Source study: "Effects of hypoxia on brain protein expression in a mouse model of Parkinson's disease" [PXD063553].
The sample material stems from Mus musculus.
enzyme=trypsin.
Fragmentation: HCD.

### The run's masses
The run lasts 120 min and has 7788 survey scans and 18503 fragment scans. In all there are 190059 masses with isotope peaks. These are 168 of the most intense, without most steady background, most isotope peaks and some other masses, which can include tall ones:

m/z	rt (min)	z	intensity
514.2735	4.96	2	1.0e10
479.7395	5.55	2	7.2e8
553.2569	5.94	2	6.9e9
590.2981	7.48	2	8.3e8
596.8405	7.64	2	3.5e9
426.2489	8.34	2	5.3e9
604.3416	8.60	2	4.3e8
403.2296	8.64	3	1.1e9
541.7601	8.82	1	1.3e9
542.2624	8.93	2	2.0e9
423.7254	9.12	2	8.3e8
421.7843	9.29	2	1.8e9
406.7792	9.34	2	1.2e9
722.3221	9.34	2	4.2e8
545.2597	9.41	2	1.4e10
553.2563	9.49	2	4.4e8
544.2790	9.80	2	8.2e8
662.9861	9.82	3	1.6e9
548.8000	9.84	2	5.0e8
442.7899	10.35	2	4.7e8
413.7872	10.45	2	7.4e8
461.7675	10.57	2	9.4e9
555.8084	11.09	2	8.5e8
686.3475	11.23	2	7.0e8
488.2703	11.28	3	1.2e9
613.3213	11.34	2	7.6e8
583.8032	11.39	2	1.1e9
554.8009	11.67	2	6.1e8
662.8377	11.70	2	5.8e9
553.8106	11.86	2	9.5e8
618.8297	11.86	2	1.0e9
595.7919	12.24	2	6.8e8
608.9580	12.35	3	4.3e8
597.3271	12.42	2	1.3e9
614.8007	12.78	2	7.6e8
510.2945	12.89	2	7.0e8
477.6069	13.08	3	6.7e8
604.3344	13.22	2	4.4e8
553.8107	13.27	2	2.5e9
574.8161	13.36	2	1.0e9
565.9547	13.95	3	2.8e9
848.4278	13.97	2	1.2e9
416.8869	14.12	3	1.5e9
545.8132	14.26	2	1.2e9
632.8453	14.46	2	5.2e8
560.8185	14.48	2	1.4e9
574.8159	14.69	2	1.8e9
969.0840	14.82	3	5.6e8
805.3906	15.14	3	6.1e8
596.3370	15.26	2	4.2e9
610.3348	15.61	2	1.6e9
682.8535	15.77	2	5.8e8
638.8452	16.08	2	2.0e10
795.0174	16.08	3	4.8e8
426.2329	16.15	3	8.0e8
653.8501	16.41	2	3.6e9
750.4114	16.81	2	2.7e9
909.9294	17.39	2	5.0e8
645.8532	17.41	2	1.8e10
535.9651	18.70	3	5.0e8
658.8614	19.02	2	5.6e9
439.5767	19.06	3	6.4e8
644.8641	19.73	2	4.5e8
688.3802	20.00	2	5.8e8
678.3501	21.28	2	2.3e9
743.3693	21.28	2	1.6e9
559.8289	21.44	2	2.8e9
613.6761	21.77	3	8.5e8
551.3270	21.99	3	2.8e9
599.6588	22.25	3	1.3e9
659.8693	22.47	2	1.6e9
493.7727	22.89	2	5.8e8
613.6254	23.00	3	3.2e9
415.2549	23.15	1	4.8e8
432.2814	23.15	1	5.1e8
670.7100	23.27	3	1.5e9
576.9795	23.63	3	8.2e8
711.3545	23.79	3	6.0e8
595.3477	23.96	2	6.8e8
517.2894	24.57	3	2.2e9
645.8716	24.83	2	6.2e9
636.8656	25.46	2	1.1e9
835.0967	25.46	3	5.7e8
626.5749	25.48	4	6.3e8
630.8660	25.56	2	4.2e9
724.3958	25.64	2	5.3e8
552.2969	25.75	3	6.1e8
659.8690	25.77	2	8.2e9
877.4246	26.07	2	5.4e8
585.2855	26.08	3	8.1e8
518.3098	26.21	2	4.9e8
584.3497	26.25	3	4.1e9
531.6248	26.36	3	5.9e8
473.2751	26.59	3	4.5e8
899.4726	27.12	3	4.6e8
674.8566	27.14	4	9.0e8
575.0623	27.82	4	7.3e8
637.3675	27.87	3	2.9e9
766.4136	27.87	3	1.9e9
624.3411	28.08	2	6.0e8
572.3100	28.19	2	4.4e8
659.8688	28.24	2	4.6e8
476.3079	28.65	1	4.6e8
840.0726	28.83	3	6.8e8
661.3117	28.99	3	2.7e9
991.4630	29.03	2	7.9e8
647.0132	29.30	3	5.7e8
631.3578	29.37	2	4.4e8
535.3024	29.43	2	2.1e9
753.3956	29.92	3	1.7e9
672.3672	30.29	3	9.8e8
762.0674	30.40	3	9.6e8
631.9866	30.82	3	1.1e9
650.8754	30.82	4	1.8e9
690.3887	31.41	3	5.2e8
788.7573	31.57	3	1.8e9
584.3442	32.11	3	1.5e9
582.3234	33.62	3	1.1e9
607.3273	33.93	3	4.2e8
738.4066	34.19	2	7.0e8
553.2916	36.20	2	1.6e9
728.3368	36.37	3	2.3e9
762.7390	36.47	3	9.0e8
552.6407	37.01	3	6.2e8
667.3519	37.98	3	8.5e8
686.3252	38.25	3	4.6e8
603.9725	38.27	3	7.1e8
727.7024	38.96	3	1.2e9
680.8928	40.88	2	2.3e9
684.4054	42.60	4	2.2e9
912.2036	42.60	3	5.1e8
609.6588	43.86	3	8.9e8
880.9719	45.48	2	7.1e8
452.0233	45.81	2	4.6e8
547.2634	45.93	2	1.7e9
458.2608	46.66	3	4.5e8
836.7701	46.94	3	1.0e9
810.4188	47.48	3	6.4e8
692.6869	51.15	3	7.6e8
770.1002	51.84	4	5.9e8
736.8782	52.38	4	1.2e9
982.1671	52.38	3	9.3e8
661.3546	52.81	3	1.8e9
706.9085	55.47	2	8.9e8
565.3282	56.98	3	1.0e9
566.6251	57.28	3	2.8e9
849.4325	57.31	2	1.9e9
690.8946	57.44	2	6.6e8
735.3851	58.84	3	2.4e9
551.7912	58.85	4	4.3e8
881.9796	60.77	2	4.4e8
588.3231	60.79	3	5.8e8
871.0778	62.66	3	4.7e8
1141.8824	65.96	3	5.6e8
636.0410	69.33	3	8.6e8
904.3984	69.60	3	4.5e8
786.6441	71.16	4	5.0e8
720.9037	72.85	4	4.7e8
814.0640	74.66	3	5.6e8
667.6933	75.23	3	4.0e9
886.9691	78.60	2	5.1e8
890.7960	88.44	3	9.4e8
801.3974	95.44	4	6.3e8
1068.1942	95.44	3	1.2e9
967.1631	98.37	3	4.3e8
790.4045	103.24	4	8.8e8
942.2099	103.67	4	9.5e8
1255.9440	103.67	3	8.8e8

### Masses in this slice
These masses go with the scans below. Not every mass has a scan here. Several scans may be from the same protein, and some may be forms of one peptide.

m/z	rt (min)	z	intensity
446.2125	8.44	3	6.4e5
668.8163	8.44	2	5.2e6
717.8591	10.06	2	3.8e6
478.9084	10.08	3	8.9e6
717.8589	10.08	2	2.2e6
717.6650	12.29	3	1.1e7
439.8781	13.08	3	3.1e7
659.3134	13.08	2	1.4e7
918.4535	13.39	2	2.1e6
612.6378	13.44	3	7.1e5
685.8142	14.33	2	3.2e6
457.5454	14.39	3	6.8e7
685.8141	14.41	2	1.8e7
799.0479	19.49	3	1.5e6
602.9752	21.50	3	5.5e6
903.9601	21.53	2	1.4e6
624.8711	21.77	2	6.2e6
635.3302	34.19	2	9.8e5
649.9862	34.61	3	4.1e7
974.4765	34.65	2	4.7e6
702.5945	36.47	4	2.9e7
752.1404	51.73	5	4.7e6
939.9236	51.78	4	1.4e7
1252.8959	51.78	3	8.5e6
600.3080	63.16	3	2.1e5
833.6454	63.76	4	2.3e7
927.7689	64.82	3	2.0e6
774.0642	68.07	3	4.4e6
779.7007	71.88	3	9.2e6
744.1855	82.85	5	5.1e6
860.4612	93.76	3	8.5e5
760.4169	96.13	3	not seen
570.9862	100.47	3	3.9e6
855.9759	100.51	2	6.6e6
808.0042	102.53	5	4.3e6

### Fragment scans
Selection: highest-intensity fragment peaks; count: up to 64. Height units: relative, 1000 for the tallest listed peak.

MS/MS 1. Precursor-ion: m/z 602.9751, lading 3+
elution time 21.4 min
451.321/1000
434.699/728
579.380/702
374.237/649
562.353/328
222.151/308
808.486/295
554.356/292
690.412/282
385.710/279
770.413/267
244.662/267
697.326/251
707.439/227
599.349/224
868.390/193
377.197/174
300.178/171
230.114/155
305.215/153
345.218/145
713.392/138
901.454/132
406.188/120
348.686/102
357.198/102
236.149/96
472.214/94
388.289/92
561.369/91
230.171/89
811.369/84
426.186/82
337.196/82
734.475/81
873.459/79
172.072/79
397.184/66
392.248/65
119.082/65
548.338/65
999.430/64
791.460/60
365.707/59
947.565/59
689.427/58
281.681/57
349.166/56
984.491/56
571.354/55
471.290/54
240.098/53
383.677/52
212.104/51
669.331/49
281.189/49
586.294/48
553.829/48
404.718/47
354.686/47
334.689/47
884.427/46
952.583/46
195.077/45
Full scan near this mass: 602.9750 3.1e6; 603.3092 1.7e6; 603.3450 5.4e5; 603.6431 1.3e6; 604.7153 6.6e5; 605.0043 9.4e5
Peak labels: y1 +K(+304.21) = 451.321, y2 +Q = 579.380, y3 +Q = 707.439, y4 +T = 808.486, b1 +(+304.21)-S(+79.97) = 472.214, b3 +PQ = 697.326, b4 +N = 811.369, b5 +G = 868.390, b6 +M = 999.430, y2-H2O = 561.369, y2-NH3 = 562.353, y2-NH3²⁺ = 281.681, y3-H2O = 689.427, y3-NH3 = 690.412, y4-NH3 = 791.460, b2-H3PO4 = 471.290, b3-H3PO4 = 599.349, b4-H3PO4 = 713.392, b5-H3PO4 = 770.413, b6-H3PO4 = 901.454, a3 = 669.331, internal NG = 172.072, internal TQ-H2O = 212.104, internal TQ = 230.114, internal PQNG = 397.184, intact tag = 305.215
Leading candidate: (+304.21)-S(+79.97)PQNGMTQQK(+304.21)
Probability correct: 99%
From: RIKEN cDNA D430041D05 gene (D430041D05Rik, A0A2R8VKG2)

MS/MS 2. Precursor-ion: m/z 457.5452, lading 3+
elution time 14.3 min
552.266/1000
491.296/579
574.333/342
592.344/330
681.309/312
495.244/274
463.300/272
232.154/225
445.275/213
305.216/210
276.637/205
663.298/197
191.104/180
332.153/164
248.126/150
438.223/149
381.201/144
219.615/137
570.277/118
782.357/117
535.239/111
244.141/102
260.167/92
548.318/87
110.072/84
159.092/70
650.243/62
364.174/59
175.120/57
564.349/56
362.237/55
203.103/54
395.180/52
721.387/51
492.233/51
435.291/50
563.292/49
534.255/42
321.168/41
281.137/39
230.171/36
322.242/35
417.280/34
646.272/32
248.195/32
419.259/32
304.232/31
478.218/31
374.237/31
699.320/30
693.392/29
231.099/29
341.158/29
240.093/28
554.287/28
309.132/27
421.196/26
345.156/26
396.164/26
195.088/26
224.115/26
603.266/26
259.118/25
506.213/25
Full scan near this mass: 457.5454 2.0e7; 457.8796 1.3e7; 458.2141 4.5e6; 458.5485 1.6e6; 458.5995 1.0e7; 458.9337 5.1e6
Peak labels: y1 +R = 175.120, y3²⁺ +HS(+79.97) = 240.093, y6 +GGG = 650.243, b1 +(+304.21)-W = 491.296, b2 +T = 592.344, b3 +E = 721.387, y2-H3PO4 = 244.141, y3-H3PO4 = 381.201, y3-H3PO4²⁺ = 191.104, y4-H3PO4 = 438.223, y4-H3PO4²⁺ = 219.615, y5-H3PO4 = 495.244, y5-H3PO4²⁺ = 248.126, y6-H3PO4 = 552.266, y6-H3PO4²⁺ = 276.637, y7-H3PO4 = 681.309, y7-H3PO4²⁺ = 341.158, y8-H3PO4 = 782.357, b2-H2O = 574.333, a1 = 463.300, a2 = 564.349, a3 = 693.392, internal GH = 195.088, internal TE-CO = 203.103, internal TE = 231.099, internal GGGH = 309.132, Imm-H = 110.072, Imm-W = 159.092, intact tag = 305.216
Leading candidate: (+304.21)-WTEGGGHS(+79.97)R
Probability correct: 99%
From: Secretogranin-1 (Chgb, P16014)

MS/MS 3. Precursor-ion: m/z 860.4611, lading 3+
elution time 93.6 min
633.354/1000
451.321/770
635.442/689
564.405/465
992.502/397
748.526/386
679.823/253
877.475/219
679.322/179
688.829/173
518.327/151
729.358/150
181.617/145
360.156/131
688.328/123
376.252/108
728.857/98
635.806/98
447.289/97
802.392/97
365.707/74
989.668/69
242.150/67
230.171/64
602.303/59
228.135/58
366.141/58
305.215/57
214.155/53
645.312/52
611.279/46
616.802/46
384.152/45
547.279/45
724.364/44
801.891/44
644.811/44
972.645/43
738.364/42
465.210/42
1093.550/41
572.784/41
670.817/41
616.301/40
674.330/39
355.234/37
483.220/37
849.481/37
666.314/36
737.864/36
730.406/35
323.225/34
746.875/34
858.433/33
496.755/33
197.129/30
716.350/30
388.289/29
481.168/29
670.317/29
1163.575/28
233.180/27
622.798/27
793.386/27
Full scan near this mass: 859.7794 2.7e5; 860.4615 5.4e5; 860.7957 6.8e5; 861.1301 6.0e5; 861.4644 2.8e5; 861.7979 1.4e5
Peak labels: y1 +K(+304.21) = 451.321, y2 +I = 564.405, y3 +A = 635.442, y4 +I = 748.526, y6 +QL = 989.668, b1 +(+304.21)-A = 376.252, b2 +A = 447.289, b3 +A = 518.327, b4 +D = 633.354, b5 +P = 730.406, b6 +F = 877.475, b7 +D = 992.502, b8 +T = 1093.550, y6-NH3 = 972.645, a6 = 849.481, internal QL-CO = 214.155, internal VQ = 228.135, internal QL = 242.150, internal QLI = 355.234, internal DPF = 360.156, intact tag = 305.215
Leading candidate: (+304.21)-AAADPFDTSS(+79.97)GSVQLIAIK(+304.21)
Probability correct: 35%
Also possible: (+304.21)-AAADPFDTSSGS(+79.97)VQLIAIK(+304.21) - 30%; (+304.21)-AAADPFDTS(+79.97)SGSVQLIAIK(+304.21) - 30%
From: RIKEN cDNA D430041D05 gene (D430041D05Rik, A0A2R8VKG2)

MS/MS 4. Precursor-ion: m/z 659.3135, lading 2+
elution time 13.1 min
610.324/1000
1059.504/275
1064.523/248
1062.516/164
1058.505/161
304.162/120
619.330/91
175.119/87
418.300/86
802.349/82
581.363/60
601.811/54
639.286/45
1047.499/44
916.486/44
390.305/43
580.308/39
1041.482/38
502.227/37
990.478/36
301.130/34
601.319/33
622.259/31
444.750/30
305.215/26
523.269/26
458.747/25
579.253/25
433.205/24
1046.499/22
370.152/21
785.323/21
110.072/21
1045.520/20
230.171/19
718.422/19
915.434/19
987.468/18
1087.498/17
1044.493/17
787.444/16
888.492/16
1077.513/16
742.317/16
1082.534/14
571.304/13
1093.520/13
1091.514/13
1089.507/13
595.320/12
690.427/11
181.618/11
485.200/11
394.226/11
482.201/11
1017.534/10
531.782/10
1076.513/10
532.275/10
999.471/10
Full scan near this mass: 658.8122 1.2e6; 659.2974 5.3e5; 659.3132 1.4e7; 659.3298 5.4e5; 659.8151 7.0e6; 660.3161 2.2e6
Peak labels: y1 +R = 175.119, y2 +E = 304.162, y3 +E = 433.205, b1 +(+304.21)-I = 418.300, b2 +Y = 581.363, b3 +H = 718.422, y4-H3PO4 = 502.227, y5-H3PO4 = 639.286, y6-H3PO4 = 802.349, b4-H3PO4 = 787.444, b4-H3PO4²⁺ = 394.226, b5-H3PO4 = 916.486, b5-H3PO4²⁺ = 458.747, b6-H3PO4²⁺ = 523.269, a1 = 390.305, a3 = 690.427, parent-H3PO4²⁺ = 610.324, internal YH = 301.130, Imm-H = 110.072, intact tag = 305.215
Leading candidate: (+304.21)-IYHS(+79.97)EER
Probability correct: 99%
From: Secretogranin-1 (Chgb, P16014)

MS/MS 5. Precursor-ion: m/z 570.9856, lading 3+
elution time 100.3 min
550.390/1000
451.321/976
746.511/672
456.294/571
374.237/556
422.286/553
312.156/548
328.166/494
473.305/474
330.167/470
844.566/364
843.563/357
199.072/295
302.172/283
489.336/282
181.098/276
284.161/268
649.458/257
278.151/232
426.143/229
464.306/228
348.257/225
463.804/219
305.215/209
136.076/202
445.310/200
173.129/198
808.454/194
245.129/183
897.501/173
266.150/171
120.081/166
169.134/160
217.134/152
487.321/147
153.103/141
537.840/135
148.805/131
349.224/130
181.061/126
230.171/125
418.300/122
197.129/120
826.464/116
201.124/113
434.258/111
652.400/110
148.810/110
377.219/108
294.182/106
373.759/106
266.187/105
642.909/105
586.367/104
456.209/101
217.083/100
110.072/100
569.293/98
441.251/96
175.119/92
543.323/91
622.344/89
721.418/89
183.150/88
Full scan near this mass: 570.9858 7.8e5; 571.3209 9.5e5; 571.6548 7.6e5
Peak labels: y1 +K(+304.21) = 451.321, y2 +V = 550.390, y3 +V = 649.458, y4 +P = 746.511, y4²⁺ = 373.759, y5 +P = 843.563, y5²⁺ = 422.286, b2 +(+42.01)-SS = 217.083, b3 +I = 330.167, y6-H3PO4²⁺ = 463.804, b2-H2O = 199.072, b3-H2O = 312.156, a3 = 302.172, internal PPV = 294.182, internal PFT(+79.97) = 426.143, Imm-F = 120.081, intact tag = 305.215, y6-H3PO4²⁺ M+1 = 464.306, y5 M+1 = 844.566
Leading candidate: (+42.01)-SSILPFT(+79.97)PPVVK(+304.21)
Probability correct: 99%
From: Mothers against decapentaplegic homolog 2 (Smad2, Q62432)

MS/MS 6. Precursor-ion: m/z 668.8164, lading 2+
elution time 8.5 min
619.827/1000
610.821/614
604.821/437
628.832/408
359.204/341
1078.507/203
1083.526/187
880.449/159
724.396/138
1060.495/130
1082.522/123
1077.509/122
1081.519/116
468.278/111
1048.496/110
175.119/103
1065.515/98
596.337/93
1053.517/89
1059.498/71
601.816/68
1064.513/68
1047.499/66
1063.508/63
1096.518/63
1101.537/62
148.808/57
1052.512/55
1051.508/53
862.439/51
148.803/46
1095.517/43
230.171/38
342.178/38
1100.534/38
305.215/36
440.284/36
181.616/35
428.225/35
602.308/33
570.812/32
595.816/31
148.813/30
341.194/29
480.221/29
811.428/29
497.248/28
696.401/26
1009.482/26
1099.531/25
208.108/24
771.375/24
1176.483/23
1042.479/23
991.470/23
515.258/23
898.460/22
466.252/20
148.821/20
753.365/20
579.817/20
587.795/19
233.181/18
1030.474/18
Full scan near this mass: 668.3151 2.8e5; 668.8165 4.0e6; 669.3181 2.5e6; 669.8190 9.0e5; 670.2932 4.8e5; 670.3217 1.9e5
Peak labels: y1 +R = 175.119, y3 +PS = 359.204, b1 +(+304.21)-Y = 468.278, b2 +Q = 596.337, b3 +Q = 724.396, b4 +S = 811.428, y3-H2O = 341.194, y3-NH3 = 342.178, y4-H3PO4 = 428.225, y5-H3PO4 = 515.258, y7-H3PO4 = 771.375, b5-H3PO4 = 880.449, a1 = 440.284, a3 = 696.401, parent-H3PO4²⁺ = 619.827, intact tag = 305.215
Leading candidate: (+304.21)-YQQSS(+79.97)PSR
Probability correct: 99%
From: RIKEN cDNA D430041D05 gene (D430041D05Rik, A0A2R8VKG2)

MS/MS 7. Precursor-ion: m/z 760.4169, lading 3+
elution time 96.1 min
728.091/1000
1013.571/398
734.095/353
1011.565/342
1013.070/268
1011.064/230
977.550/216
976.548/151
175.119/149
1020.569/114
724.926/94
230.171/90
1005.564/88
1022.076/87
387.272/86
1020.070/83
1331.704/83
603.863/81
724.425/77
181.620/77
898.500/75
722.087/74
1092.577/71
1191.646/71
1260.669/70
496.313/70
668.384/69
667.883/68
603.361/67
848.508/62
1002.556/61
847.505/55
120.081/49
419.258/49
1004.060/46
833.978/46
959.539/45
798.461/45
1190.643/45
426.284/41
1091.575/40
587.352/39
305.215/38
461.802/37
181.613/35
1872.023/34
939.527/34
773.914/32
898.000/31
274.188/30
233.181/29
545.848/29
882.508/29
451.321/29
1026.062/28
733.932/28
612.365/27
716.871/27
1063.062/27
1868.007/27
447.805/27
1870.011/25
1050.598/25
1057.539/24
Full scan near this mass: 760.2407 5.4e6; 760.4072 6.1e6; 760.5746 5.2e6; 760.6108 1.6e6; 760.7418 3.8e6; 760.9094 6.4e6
Peak labels: y1 +R = 175.119, y2 +V = 274.188, y3 +I = 387.272, y5 +AE = 587.352, y7 +LF = 847.505, y8 +E = 976.548, y9 +D = 1091.575, y10 +V = 1190.643, b1 +(+304.21)-N = 419.258, b2²⁺ +K(+304.21) = 426.284, b3²⁺ +A = 461.802, b7²⁺ = 716.871, b4-H3PO4²⁺ = 496.313, b5-H3PO4²⁺ = 545.848, b6-H3PO4²⁺ = 603.361, b7-H3PO4²⁺ = 667.883, b8-H3PO4²⁺ = 724.425, b11-H3PO4²⁺ = 898.000, Imm-F = 120.081, intact tag = 305.215, b6-H3PO4²⁺ M+1 = 603.863, b7-H3PO4²⁺ M+1 = 668.384, b8-H3PO4²⁺ M+1 = 724.926
Leading candidate: (+304.21)-NK(+304.21)AS(+79.97)VDELFAEIVR
Probability correct: 99%
From: Ras-related protein Rap-2b (Rap2b, P61226)

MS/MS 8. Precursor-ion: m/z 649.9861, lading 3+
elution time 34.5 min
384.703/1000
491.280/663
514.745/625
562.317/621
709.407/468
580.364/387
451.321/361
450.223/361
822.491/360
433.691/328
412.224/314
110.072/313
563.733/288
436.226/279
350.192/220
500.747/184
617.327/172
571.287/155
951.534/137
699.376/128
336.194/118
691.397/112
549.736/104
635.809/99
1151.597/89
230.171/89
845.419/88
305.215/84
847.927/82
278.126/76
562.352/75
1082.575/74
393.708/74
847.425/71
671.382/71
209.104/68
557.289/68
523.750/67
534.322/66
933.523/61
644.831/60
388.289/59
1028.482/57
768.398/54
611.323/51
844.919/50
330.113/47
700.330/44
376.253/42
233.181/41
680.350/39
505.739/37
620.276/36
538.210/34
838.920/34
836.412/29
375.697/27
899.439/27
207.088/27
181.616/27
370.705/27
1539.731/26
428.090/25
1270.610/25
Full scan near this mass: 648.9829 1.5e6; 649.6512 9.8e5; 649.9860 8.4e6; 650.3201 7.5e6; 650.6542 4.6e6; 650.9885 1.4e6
Peak labels: y1 +K(+304.21) = 451.321, y2 +E = 580.364, y3 +E = 709.407, y4 +L = 822.491, y5 +E = 951.534, y6 +M = 1082.575, b1 +(+304.21)-A = 376.253, b2 +D = 491.280, b3 +A = 562.317, b4 +H = 699.376, b4²⁺ = 350.192, b5²⁺ +S(+79.97) = 433.691, b7²⁺ +ME = 563.733, b8²⁺ +L = 620.276, y2-H2O = 562.352, y3-H2O = 691.397, y5-H2O = 933.523, y7-H3PO4 = 1151.597, y8-H3PO4²⁺ = 644.831, y9-H3PO4²⁺ = 680.350, b5-H3PO4 = 768.398, b5-H3PO4²⁺ = 384.703, b6-H3PO4 = 899.439, b6-H3PO4²⁺ = 450.223, b7-H3PO4 = 1028.482, b7-H3PO4²⁺ = 514.745, b8-H3PO4²⁺ = 571.287, b9-H3PO4 = 1270.610, b9-H3PO4²⁺ = 635.809, b10-H3PO4²⁺ = 700.330, a3 = 534.322, a4 = 671.382, parent-H3PO4³⁺ = 617.327, internal AH = 209.104, internal S(+79.97)ME = 428.090, Imm-H = 110.072, intact tag = 305.215
Leading candidate: (+304.21)-ADAHS(+79.97)MELEEK(+304.21)
Probability correct: 99%
From: Secretogranin-1 (Chgb, P16014)

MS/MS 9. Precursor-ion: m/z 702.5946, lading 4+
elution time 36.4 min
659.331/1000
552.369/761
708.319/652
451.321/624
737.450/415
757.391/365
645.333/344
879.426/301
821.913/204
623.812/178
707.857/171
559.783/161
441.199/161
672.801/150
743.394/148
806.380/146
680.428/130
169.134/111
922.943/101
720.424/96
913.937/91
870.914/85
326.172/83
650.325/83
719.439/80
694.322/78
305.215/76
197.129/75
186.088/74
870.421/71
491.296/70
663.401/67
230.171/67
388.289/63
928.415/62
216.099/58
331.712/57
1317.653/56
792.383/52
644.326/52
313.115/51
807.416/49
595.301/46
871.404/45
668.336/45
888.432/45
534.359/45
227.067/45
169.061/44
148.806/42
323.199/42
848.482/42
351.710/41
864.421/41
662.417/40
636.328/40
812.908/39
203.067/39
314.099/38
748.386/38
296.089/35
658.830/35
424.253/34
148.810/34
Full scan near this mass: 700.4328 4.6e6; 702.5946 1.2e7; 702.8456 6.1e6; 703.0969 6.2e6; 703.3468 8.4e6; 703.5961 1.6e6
Peak labels: y1 +K(+304.21) = 451.321, y2 +T = 552.369, y3 +Q = 680.428, y4 +G = 737.450, b1 +(+304.21)-W = 491.296, b9²⁺ = 672.801, b10²⁺ +A = 708.319, b12²⁺ +PV = 806.380, b14²⁺ +ED = 928.415, y2-H2O = 534.359, y3-H2O = 662.417, y3-NH3 = 663.401, y3-H2O²⁺ = 331.712, y4-H2O = 719.439, y4-NH3 = 720.424, y5-NH3 = 848.482, y5-H2O²⁺ = 424.253, b7-H3PO4²⁺ = 559.783, b8-H3PO4²⁺ = 595.301, b9-H3PO4²⁺ = 623.812, b10-H3PO4 = 1317.653, b10-H3PO4²⁺ = 659.331, b11-H3PO4²⁺ = 707.857, b12-H3PO4²⁺ = 757.391, b13-H3PO4²⁺ = 821.913, b14-H3PO4²⁺ = 879.426, b15-H3PO4²⁺ = 922.943, internal PV-CO = 169.134, internal QG = 186.088, internal PV = 197.129, internal DS = 203.067, internal SQ = 216.099, internal PVE = 326.172, internal PVED = 441.199, intact tag = 305.215
Leading candidate: (+304.21)-WAS(+79.97)SREDAGAPVEDSQGQTK(+304.21)
Probability correct: 60%
Also possible: (+304.21)-WASS(+79.97)REDAGAPVEDSQGQTK(+304.21) - 40%
From: Secretogranin-1 (Chgb, P16014)

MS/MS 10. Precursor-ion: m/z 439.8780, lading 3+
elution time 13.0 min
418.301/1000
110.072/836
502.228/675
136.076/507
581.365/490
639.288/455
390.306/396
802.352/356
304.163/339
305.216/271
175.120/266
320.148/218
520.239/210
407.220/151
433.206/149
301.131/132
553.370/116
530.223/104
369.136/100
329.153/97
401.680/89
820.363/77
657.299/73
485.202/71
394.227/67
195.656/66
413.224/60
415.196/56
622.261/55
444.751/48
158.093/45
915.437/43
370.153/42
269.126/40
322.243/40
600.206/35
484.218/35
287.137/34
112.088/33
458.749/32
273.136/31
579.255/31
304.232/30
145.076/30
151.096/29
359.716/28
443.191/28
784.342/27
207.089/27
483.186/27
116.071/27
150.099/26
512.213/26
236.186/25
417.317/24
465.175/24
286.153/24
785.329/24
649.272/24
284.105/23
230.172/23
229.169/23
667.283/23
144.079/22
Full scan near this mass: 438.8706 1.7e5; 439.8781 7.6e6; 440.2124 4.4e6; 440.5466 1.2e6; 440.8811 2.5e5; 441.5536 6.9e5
Same neutral mass as scan 4, in a different charge state and at about the same time. Recurring here: that scan's b1, b2, y1, y2 and y3.
Peak labels: y1 +R = 175.120, y2 +E = 304.163, y3 +E = 433.206, y4 +S(+79.97) = 600.206, y5²⁺ +H = 369.136, b1 +(+304.21)-I = 418.301, b2 +Y = 581.365, b3²⁺ +H = 359.716, y1-NH3 = 158.093, y2-H2O = 286.153, y2-NH3 = 287.137, y3-H2O = 415.196, y4-H3PO4 = 502.228, y5-H3PO4 = 639.288, y5-H3PO4²⁺ = 320.148, y6-H3PO4 = 802.352, y6-H3PO4²⁺ = 401.680, b4-H3PO4²⁺ = 394.227, b5-H3PO4²⁺ = 458.749, a1 = 390.306, a2 = 553.370, parent-H3PO4³⁺ = 407.220, internal YH-CO = 273.136, internal YH = 301.131, Imm-H = 110.072, Imm-R-NH3 = 112.088, Imm-Y = 136.076, intact tag = 305.216
Leading candidate: (+304.21)-IYHS(+79.97)EER
Probability correct: 99%
From: Secretogranin-1 (Chgb, P16014)

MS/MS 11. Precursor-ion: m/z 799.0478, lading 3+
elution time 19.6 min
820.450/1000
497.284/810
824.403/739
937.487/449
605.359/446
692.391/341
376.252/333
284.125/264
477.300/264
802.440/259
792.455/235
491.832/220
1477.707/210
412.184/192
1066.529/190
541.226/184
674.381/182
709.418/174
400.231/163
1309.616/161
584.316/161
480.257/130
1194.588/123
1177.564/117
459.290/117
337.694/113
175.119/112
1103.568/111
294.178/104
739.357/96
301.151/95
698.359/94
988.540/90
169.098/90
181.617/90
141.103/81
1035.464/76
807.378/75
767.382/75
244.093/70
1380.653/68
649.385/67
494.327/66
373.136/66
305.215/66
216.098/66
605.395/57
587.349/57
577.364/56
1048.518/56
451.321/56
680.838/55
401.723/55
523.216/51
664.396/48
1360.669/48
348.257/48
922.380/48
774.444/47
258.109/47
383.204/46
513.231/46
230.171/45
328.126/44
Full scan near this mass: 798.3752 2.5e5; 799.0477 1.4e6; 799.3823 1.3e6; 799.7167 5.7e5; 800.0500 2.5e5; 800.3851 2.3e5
Peak labels: y1 +R = 175.119, y3 +PQ = 400.231, y4 +P = 497.284, y5 +S = 584.316, y6 +N = 698.359, y8 +GS(+79.97) = 922.380, y9 +L = 1035.464, b1 +(+304.21)-A = 376.252, b2 +T = 477.300, b3 +Q = 605.359, b4 +S = 692.391, b5 +Q = 820.450, b7 +PA = 988.540, b8 +D = 1103.568, b10 +QE = 1360.669, y3-NH3 = 383.204, y4-NH3 = 480.257, y7-H3PO4 = 767.382, y8-H3PO4 = 824.403, y9-H3PO4 = 937.487, y10-H3PO4 = 1066.529, y11-H3PO4 = 1194.588, y12-H3PO4 = 1309.616, y13-H3PO4 = 1380.653, y14-H3PO4 = 1477.707, y14-H3PO4²⁺ = 739.357, b2-H2O = 459.290, b3-H2O = 587.349, b4-H2O = 674.381, b5-H2O = 802.440, a1 = 348.257, a3 = 577.364, a4 = 664.396, a5 = 792.455, internal PA-CO = 141.103, internal PA = 169.098, internal QS = 216.098, internal DQ = 244.093, internal QE = 258.109, internal PAD = 284.125, internal DQE = 373.136, internal QPAD = 412.184, internal PADQE = 541.226, intact tag = 305.215
Leading candidate: (+304.21)-ATQSQPADQELGS(+79.97)NSPPQR
Probability correct: 98%
From: Inactive dipeptidyl peptidase 10 (Dpp10, Q6NXK7)

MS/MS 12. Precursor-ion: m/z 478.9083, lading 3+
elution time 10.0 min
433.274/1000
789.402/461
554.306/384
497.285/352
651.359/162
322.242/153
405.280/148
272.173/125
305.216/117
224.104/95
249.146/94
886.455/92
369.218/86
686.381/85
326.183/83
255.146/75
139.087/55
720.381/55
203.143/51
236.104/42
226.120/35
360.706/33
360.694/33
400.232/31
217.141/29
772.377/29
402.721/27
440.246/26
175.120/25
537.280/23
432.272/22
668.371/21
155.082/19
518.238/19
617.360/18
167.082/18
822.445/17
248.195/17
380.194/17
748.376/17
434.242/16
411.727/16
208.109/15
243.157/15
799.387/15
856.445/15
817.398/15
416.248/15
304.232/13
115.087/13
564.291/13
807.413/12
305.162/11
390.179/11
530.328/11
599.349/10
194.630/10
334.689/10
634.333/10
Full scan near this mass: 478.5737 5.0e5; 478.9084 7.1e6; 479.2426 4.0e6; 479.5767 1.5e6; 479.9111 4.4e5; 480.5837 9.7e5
Peak labels: y1 +R = 175.120, y2 +P = 272.173, y3 +Q = 400.232, y4 +P = 497.285, y4²⁺ = 249.146, y5 +G = 554.306, y6 +P = 651.359, y6²⁺ = 326.183, b1 +(+304.21)-Q = 433.274, b2 +P = 530.328, b3 +S = 617.360, y2-NH3 = 255.146, y5-NH3 = 537.280, y6-NH3 = 634.333, y7-H3PO4 = 720.381, y7-H3PO4²⁺ = 360.694, y8-H3PO4 = 807.413, b3-H2O = 599.349, b4-H3PO4 = 686.381, a1 = 405.280, internal PG = 155.082, internal PQ = 226.120, internal PGPQ = 380.194, intact tag = 305.216
Leading candidate: (+304.21)-QPSS(+79.97)PGPQPR
Probability correct: 98%
From: Alpha-1-syntrophin (Snta1, Q61234)

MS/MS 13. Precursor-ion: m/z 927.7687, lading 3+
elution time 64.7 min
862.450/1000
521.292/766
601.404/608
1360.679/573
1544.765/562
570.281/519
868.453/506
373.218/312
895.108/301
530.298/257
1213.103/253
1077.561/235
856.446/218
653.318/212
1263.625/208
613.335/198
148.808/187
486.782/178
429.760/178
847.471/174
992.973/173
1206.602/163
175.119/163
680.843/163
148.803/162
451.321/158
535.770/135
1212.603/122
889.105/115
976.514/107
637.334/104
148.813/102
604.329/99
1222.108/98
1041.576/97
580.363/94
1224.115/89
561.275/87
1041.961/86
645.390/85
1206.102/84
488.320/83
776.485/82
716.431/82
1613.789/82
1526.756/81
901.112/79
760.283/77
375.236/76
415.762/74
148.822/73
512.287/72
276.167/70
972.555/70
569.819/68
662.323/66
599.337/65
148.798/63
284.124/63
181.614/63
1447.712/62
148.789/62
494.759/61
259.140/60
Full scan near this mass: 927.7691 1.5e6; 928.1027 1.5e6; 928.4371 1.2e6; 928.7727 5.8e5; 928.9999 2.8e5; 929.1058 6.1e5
Peak labels: y1 +R = 175.119, y2 +T = 276.167, y3 +V = 375.236, y4 +L = 488.320, y5 +L = 601.404, y6 +D = 716.431, y7 +M = 847.471, y8 +E = 976.514, y9 +T = 1077.561, y10 +E = 1206.602, y11 +G = 1263.625, y12 +P = 1360.679, y12²⁺ = 680.843, y13 +S = 1447.712, y14 +P = 1544.765, b6²⁺ = 535.770, y2-NH3 = 259.140, y14-H2O = 1526.756, y15-H3PO4 = 1613.789, b4-H3PO4²⁺ = 373.218, b5-H3PO4²⁺ = 429.760, b6-H3PO4 = 972.555, b6-H3PO4²⁺ = 486.782, b7-H3PO4²⁺ = 570.281, b9-H3PO4²⁺ = 662.323, b16-H3PO4²⁺ = 1041.961, parent-H3PO4³⁺ = 895.108, internal PGE = 284.124
Leading candidate: (+304.21)-S(+79.97)RQSLNS(+79.97)PSPGETEMDLLVTR
Probability correct: 65%
Also possible: (+304.21)-SRQS(+79.97)LNS(+79.97)PSPGETEMDLLVTR - 35%
From: RIKEN cDNA D430041D05 gene (D430041D05Rik, A0A2R8VKG2)

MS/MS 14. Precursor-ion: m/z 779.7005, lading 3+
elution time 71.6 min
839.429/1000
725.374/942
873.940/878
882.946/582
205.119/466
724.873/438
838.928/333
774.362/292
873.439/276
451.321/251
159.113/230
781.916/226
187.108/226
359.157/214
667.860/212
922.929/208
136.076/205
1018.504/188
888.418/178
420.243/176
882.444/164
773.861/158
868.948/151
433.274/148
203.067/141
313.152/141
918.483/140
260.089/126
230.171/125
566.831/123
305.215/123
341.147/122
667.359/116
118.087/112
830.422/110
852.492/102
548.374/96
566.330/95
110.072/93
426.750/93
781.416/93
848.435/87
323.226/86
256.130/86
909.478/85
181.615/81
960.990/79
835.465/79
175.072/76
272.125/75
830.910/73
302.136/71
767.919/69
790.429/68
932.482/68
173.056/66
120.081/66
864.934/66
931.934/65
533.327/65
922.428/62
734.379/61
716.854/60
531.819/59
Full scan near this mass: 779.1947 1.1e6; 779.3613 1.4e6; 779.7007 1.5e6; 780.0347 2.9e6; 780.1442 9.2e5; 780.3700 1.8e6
Peak labels: y1 +V = 118.087, y2 +S = 205.119, b1 +(+304.21)-D = 420.243, b2 +L = 533.327, b4 +YR = 852.492, b4²⁺ = 426.750, b6²⁺ +PL = 531.819, b10²⁺ = 773.861, y2-H2O = 187.108, y3-H2O = 302.136, y4-H2O = 359.157, b4-NH3 = 835.465, b7-H3PO4²⁺ = 566.330, b9-H3PO4²⁺ = 667.359, b10-H3PO4²⁺ = 724.873, b11-H3PO4²⁺ = 781.416, b12-H3PO4²⁺ = 838.928, b13-H3PO4²⁺ = 882.444, b13-H2O²⁺ = 922.428, internal GDS = 260.089, internal VGD = 272.125, Imm-Y = 136.076, intact tag = 305.215, b7-H3PO4²⁺ M+1 = 566.831, b10²⁺ M+1 = 774.362
Leading candidate: (+304.21)-DLYRPLS(+79.97)SDDLDSVGDSV
Probability correct: 90%
Also possible: (+304.21)-DLYRPLSS(+79.97)DDLDSVGDSV - 10%
From: Isoform 2 of Serine/threonine-protein kinase DCLK1 (Dclk1, Q9JLM8-2)

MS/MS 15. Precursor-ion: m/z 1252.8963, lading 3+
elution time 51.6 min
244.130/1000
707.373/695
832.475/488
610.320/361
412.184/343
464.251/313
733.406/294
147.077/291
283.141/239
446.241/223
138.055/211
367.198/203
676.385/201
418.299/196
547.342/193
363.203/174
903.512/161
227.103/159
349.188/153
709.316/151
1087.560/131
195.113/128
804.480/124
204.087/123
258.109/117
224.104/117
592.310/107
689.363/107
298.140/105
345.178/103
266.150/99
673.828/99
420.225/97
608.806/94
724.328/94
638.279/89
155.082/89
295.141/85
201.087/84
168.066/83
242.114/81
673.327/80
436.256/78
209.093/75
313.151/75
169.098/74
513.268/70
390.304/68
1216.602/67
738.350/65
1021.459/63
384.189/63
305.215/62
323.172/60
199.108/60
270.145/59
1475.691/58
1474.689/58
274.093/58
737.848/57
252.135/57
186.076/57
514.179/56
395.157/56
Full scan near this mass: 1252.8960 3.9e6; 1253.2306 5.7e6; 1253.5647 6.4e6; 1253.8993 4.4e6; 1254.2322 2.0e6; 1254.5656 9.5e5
Peak labels: y1 +Q = 147.077, y2 +P = 244.130, y3 +T = 345.178, y5 +PA = 513.268, y6 +P = 610.320, y7 +P = 707.373, b1 +(+304.21)-L = 418.299, b2 +E = 547.342, b3 +E = 676.385, b4 +G = 733.406, b5 +V = 832.475, b6 +A = 903.512, y2-NH3 = 227.103, y6-H2O = 592.310, y7-H2O = 689.363, b8-H3PO4 = 1087.560, b9-H3PO4 = 1216.602, b11-H3PO4 = 1474.689, a1 = 390.304, a5 = 804.480, internal PG = 155.082, internal AP = 169.098, internal PP = 195.113, internal TP = 199.108, internal EA = 201.087, internal PGS-H2O = 224.104, internal PGS = 242.114, internal PAT-H2O = 252.135, internal QE = 258.109, internal APP = 266.150, internal PAT = 270.145, internal PGQ = 283.141, internal AEP = 298.140, internal PGSA = 313.151, internal APPP = 363.203, internal PPAT = 367.198, internal PGQE = 412.184, internal PPPAT = 464.251, internal PGQEPE = 638.279, intact tag = 305.215, b11-H3PO4 M+1 = 1475.691
Leading candidate: (+304.21)-LEEGVAS(+79.97)DEEEAEGAEPGSAPGQEPEAPPPATPQ
Probability correct: 90%
From: Myosin-14 (Myh14, Q6URW6)

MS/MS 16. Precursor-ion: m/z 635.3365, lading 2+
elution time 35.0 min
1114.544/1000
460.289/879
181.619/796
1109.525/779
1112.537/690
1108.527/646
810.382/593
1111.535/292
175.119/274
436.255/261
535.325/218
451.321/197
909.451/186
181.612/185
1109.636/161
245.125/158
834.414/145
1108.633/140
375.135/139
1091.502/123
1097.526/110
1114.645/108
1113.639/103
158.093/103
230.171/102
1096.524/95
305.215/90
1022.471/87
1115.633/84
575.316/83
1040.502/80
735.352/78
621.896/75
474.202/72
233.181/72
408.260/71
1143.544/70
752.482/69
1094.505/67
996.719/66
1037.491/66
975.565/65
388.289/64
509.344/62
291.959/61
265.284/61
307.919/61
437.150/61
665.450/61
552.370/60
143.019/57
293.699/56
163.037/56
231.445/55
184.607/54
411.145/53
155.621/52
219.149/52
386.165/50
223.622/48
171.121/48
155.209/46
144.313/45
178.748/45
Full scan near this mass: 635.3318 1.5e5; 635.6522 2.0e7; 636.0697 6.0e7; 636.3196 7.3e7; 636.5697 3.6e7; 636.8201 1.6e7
Peak labels: y1 +R = 175.119, y4 +VVS = 460.289, y5 +D = 575.316, y6 +C(+57.02) = 735.352, y7 +V = 834.414, b1 +(+304.21)-M = 436.255, b2 +V = 535.325, b4 +C(+57.02)D = 810.382, b5 +V = 909.451, y1-NH3 = 158.093, y2-NH3 = 245.125, a1 = 408.260, internal VC(+57.02)D = 375.135, internal VC(+57.02)DV = 474.202, intact tag = 305.215
Leading candidate: (+304.21)-MVC(+57.02)DVVSR
Probability correct: 99%
From: Guanine nucleotide-binding protein G(o) subunit alpha (Gnao1, P18872)

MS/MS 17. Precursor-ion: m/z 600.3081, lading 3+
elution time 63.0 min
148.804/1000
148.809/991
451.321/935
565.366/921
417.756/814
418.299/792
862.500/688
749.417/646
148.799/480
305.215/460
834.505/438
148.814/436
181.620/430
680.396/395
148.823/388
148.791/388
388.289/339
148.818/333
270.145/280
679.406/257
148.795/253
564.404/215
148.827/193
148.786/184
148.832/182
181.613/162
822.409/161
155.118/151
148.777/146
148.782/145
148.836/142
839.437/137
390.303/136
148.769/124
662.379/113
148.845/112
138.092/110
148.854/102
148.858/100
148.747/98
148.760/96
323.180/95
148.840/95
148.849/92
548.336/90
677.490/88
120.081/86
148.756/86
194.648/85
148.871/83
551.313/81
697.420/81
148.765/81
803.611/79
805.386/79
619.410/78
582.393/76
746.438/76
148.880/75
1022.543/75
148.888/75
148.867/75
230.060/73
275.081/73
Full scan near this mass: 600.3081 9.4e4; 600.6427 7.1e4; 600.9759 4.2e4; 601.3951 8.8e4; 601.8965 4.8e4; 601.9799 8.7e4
Peak labels: y1 +K(+304.21) = 451.321, y3 +NN = 679.406, y4 +C(+57.02) = 839.437, b1 +(+304.21)-L = 418.299, b2 +F = 565.366, b3 +D = 680.396, y2-NH3 = 548.336, y4-NH3 = 822.409, b3-H2O = 662.379, b4-H3PO4 = 749.417, b5-H3PO4 = 862.500, a1 = 390.303, Imm-F = 120.081, intact tag = 305.215
Leading candidate: (+304.21)-LFDS(+79.97)IC(+57.02)NNK(+304.21)
Probability correct: 99%
From: Guanine nucleotide-binding protein G(o) subunit alpha (Gnao1, P18872) (or a close relative)

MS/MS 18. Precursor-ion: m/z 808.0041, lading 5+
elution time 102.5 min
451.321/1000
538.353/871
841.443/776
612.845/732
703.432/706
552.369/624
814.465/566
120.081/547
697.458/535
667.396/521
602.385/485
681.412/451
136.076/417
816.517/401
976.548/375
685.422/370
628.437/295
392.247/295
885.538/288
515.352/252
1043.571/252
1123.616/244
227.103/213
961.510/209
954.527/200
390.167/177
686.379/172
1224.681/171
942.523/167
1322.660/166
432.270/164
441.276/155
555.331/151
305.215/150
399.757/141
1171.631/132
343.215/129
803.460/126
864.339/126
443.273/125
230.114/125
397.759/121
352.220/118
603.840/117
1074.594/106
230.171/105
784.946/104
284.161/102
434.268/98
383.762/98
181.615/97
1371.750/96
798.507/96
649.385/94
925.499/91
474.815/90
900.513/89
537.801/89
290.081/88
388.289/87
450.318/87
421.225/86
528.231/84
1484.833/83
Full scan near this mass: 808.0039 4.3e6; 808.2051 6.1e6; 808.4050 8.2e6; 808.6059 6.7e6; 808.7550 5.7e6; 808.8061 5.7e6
Peak labels: y1 +K(+304.21) = 451.321, y2 +S = 538.353, y3 +E = 667.396, y4 +F = 814.465, y5 +Q = 942.523, y6 +T = 1043.571, y7 +Q = 1171.631, b1 +(+304.21)-S = 392.247, b3 +PL = 602.385, b4 +T = 703.432, b5 +I = 816.517, b6 +C(+57.02) = 976.548, b7 +F = 1123.616, y3-H2O = 649.385, y5-NH3 = 925.499, b4-H2O = 685.422, b5-H2O = 798.507, internal PE = 227.103, internal QT = 230.114, internal PEY = 390.167, Imm-F = 120.081, Imm-Y = 136.076, intact tag = 305.215
Leading candidate: (+304.21)-SPLTIC(+57.02)FPEYPGSNTYEDAAAYIQTQFESK(+304.21)
Probability correct: 90%
From: Guanine nucleotide-binding protein G(o) subunit alpha (Gnao1, P18872)

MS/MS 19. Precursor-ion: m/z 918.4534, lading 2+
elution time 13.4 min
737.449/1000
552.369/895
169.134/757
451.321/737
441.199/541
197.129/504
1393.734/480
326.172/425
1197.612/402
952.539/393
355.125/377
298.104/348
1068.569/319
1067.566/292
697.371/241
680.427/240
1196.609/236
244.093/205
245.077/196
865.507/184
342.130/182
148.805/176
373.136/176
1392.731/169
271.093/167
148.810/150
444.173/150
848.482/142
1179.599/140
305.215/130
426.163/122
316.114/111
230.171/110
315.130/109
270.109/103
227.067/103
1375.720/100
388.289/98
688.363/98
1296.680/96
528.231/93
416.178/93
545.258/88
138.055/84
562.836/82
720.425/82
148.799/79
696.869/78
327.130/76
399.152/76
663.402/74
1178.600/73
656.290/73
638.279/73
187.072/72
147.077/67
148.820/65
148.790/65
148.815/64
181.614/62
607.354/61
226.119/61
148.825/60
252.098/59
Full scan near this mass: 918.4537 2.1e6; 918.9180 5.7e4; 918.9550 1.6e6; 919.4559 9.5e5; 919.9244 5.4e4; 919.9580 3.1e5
Peak labels: y1 +K(+304.21) = 451.321, y2 +T = 552.369, y3 +Q = 680.427, y4 +G = 737.449, y5 +Q = 865.507, y6 +S = 952.539, y7 +D = 1067.566, y8 +E = 1196.609, y10 +PV = 1392.731, y10²⁺ = 696.869, b2 +ED = 245.077, b3 +A = 316.114, b4 +G = 373.136, b5 +A = 444.173, y3-NH3 = 663.402, y4-NH3 = 720.425, y5-NH3 = 848.482, y8-H2O = 1178.600, b2-H2O = 227.067, b3-H2O = 298.104, b4-H2O = 355.125, b5-H2O = 426.163, a5 = 416.178, internal PV-CO = 169.134, internal DA = 187.072, internal PV = 197.129, internal GAP = 226.119, internal DAG = 244.093, internal DAGA = 315.130, internal PVE = 326.172, internal PVED = 441.199, internal PVEDS = 528.231, internal PVEDSQ = 656.290, intact tag = 305.215, y7 M+1 = 1068.569
Leading candidate: EDAGAPVEDSQGQTK(+304.21)
Probability correct: 99%
From: Secretogranin-1 (Chgb, P16014)

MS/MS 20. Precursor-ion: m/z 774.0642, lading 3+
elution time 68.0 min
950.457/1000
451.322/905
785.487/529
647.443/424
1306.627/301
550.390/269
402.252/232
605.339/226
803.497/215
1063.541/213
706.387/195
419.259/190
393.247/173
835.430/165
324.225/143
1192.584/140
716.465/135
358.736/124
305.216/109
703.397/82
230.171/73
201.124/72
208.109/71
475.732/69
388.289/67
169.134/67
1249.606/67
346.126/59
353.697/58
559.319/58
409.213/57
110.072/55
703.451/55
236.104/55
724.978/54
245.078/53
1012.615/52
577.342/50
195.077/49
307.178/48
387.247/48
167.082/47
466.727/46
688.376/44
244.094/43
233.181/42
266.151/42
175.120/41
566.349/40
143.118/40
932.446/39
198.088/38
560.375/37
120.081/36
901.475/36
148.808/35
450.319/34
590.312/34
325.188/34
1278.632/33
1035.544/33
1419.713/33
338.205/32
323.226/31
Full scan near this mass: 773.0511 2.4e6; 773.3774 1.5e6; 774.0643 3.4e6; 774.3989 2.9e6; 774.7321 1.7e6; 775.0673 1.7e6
Peak labels: y1 +K(+304.21) = 451.322, y2 +V = 550.390, y3 +P = 647.443, y3²⁺ = 324.225, y5 +SS(+79.97) = 901.475, b1 +(+304.21)-N = 419.259, b2 +W = 605.339, b3 +T = 706.387, b4 +E = 835.430, b5 +D = 950.457, b6 +I = 1063.541, b7 +E = 1192.584, b8 +G = 1249.606, b9 +G = 1306.627, b10 +I = 1419.713, y4-H3PO4 = 716.465, y4-H3PO4²⁺ = 358.736, y5-H3PO4 = 803.497, y5-H3PO4²⁺ = 402.252, b3-H2O = 688.376, b5-H2O = 932.446, a2 = 577.342, a6 = 1035.544, a9 = 1278.632, internal IS = 201.124, internal EGG = 244.094, internal ED = 245.078, internal TED = 346.126, intact tag = 305.216
Leading candidate: (+304.21)-NWTEDIEGGISS(+79.97)PVK(+304.21)
Probability correct: 99%
From: Nuclear factor 1 C-type (Nfic, P70255)

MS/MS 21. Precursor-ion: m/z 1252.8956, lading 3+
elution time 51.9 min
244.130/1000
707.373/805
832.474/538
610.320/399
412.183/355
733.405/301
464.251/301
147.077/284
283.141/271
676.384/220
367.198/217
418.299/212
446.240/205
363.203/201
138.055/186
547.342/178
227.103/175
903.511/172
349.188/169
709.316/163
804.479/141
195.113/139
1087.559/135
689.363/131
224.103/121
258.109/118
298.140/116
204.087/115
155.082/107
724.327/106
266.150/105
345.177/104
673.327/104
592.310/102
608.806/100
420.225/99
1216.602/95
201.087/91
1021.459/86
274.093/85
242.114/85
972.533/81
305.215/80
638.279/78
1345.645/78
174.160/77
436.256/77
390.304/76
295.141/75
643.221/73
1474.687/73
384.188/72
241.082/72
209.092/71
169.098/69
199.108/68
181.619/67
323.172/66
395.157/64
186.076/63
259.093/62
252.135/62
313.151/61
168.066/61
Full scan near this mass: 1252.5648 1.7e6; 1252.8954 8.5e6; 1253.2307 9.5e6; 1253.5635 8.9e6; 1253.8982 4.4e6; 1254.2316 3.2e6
Same precursor as scan 15 and at about the same time. Recurring here: scan 15's b4, b5, b6, y1, y2, y3, y6 and y7.
Peak labels: y1 +Q = 147.077, y2 +P = 244.130, y3 +T = 345.177, y6 +PPA = 610.320, y7 +P = 707.373, b1 +(+304.21)-L = 418.299, b2 +E = 547.342, b3 +E = 676.384, b4 +G = 733.405, b5 +V = 832.474, b6 +A = 903.511, y2-NH3 = 227.103, y6-H2O = 592.310, y7-H2O = 689.363, b7-H3PO4 = 972.533, b8-H3PO4 = 1087.559, b9-H3PO4 = 1216.602, b10-H3PO4 = 1345.645, b11-H3PO4 = 1474.687, a1 = 390.304, a5 = 804.479, internal PG = 155.082, internal AP = 169.098, internal PP = 195.113, internal TP = 199.108, internal EA = 201.087, internal PGS-H2O = 224.103, internal EE-H2O = 241.082, internal PGS = 242.114, internal QE = 258.109, internal EE = 259.093, internal APP = 266.150, internal PGQ = 283.141, internal AEP = 298.140, internal PGSA = 313.151, internal APPP = 363.203, internal PPAT = 367.198, internal PGQE = 412.183, internal PPPAT = 464.251, internal PGQEPE = 638.279, intact tag = 305.215
Leading candidate: (+304.21)-LEEGVAS(+79.97)DEEEAEGAEPGSAPGQEPEAPPPATPQ
Probability correct: 90%
From: Myosin-14 (Myh14, Q6URW6)

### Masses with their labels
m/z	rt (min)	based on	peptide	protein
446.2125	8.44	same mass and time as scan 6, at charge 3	(+304.21)-YQQSS(+79.97)PSR	RIKEN cDNA D430041D05 gene (A0A2R8VKG2)
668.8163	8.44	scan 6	(+304.21)-YQQSS(+79.97)PSR	RIKEN cDNA D430041D05 gene (A0A2R8VKG2)
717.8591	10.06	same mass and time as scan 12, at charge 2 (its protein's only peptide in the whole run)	(+304.21)-QPSS(+79.97)PGPQPR	Snta1 (rests on one peptide)
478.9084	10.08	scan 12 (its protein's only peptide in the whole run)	(+304.21)-QPSS(+79.97)PGPQPR	Snta1 (rests on one peptide)
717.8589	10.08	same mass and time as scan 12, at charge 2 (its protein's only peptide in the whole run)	(+304.21)-QPSS(+79.97)PGPQPR	Snta1 (rests on one peptide)
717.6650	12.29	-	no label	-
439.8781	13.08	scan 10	(+304.21)-IYHS(+79.97)EER	Chgb
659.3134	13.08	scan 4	(+304.21)-IYHS(+79.97)EER	Chgb
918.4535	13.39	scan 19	EDAGAPVEDSQGQTK(+304.21)	Chgb
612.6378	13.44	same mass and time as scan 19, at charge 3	EDAGAPVEDSQGQTK(+304.21)	Chgb
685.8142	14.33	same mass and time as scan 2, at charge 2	(+304.21)-WTEGGGHS(+79.97)R	Chgb
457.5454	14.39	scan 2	(+304.21)-WTEGGGHS(+79.97)R	Chgb
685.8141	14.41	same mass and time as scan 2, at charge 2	(+304.21)-WTEGGGHS(+79.97)R	Chgb
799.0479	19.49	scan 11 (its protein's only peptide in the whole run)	(+304.21)-ATQSQPADQELGS(+79.97)NSPPQR	Dpp10 (rests on one peptide)
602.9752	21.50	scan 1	(+304.21)-S(+79.97)PQNGMTQQK(+304.21)	RIKEN cDNA D430041D05 gene (A0A2R8VKG2)
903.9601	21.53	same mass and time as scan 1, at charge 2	(+304.21)-S(+79.97)PQNGMTQQK(+304.21)	RIKEN cDNA D430041D05 gene (A0A2R8VKG2)
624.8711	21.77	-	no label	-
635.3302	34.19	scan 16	(+304.21)-MVC(+57.02)DVVSR	Gnao1
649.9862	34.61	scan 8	(+304.21)-ADAHS(+79.97)MELEEK(+304.21)	Chgb
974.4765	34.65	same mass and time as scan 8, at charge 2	(+304.21)-ADAHS(+79.97)MELEEK(+304.21)	Chgb
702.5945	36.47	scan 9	(+304.21)-WAS(+79.97)SREDAGAPVEDSQGQTK(+304.21) (site uncertain)	Chgb
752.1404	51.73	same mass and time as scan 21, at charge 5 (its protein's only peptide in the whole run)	(+304.21)-LEEGVAS(+79.97)DEEEAEGAEPGSAPGQEPEAPPPATPQ	Myh14 (rests on one peptide)
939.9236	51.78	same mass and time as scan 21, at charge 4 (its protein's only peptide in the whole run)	(+304.21)-LEEGVAS(+79.97)DEEEAEGAEPGSAPGQEPEAPPPATPQ	Myh14 (rests on one peptide)
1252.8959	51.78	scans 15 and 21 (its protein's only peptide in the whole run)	(+304.21)-LEEGVAS(+79.97)DEEEAEGAEPGSAPGQEPEAPPPATPQ	Myh14 (rests on one peptide)
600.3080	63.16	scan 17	(+304.21)-LFDS(+79.97)IC(+57.02)NNK(+304.21)	Gnao1 (or a close relative)
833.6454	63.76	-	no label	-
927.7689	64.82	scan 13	(+304.21)-S(+79.97)RQSLNS(+79.97)PSPGETEMDLLVTR (site uncertain)	RIKEN cDNA D430041D05 gene (A0A2R8VKG2)
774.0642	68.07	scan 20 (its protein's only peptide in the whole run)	(+304.21)-NWTEDIEGGISS(+79.97)PVK(+304.21)	Nfic (rests on one peptide)
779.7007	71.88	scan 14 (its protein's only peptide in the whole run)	(+304.21)-DLYRPLS(+79.97)SDDLDSVGDSV (site uncertain)	Dclk1 (rests on one peptide)
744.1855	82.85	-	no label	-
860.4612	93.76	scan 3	(+304.21)-AAADPFDTSS(+79.97)GSVQLIAIK(+304.21) (site uncertain)	RIKEN cDNA D430041D05 gene (A0A2R8VKG2)
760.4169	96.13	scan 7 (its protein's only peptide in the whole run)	(+304.21)-NK(+304.21)AS(+79.97)VDELFAEIVR	Rap2b (rests on one peptide)
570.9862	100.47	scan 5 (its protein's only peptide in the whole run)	(+42.01)-SSILPFT(+79.97)PPVVK(+304.21)	Smad2 (rests on one peptide)
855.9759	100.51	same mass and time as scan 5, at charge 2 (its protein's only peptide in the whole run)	(+42.01)-SSILPFT(+79.97)PPVVK(+304.21)	Smad2 (rests on one peptide)
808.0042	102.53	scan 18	(+304.21)-SPLTIC(+57.02)FPEYPGSNTYEDAAAYIQTQFESK(+304.21)	Gnao1

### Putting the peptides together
- Scans 1, 3, 6 and 13: 4 peptides of RIKEN cDNA D430041D05 gene (D430041D05Rik, A0A2R8VKG2). These scans cover residues 1561-1570, 1599-1617, 1723-1743 and 2021-2028 of its 2099 residues.
- Scans 2, 4, 8, 9, 10 and 19: 5 peptides of Secretogranin-1 (Chgb, P16014). These scans cover residues 97-116, 122-130, 152-158 and 216-226 of its 677 residues.
- Scans 16, 17 and 18: 3 peptides of Guanine nucleotide-binding protein G(o) subunit alpha (Gnao1, P18872). These scans cover residues 106-113, 250-258 and 282-311 of its 354 residues. 1 of the peptides could also come from a close relative.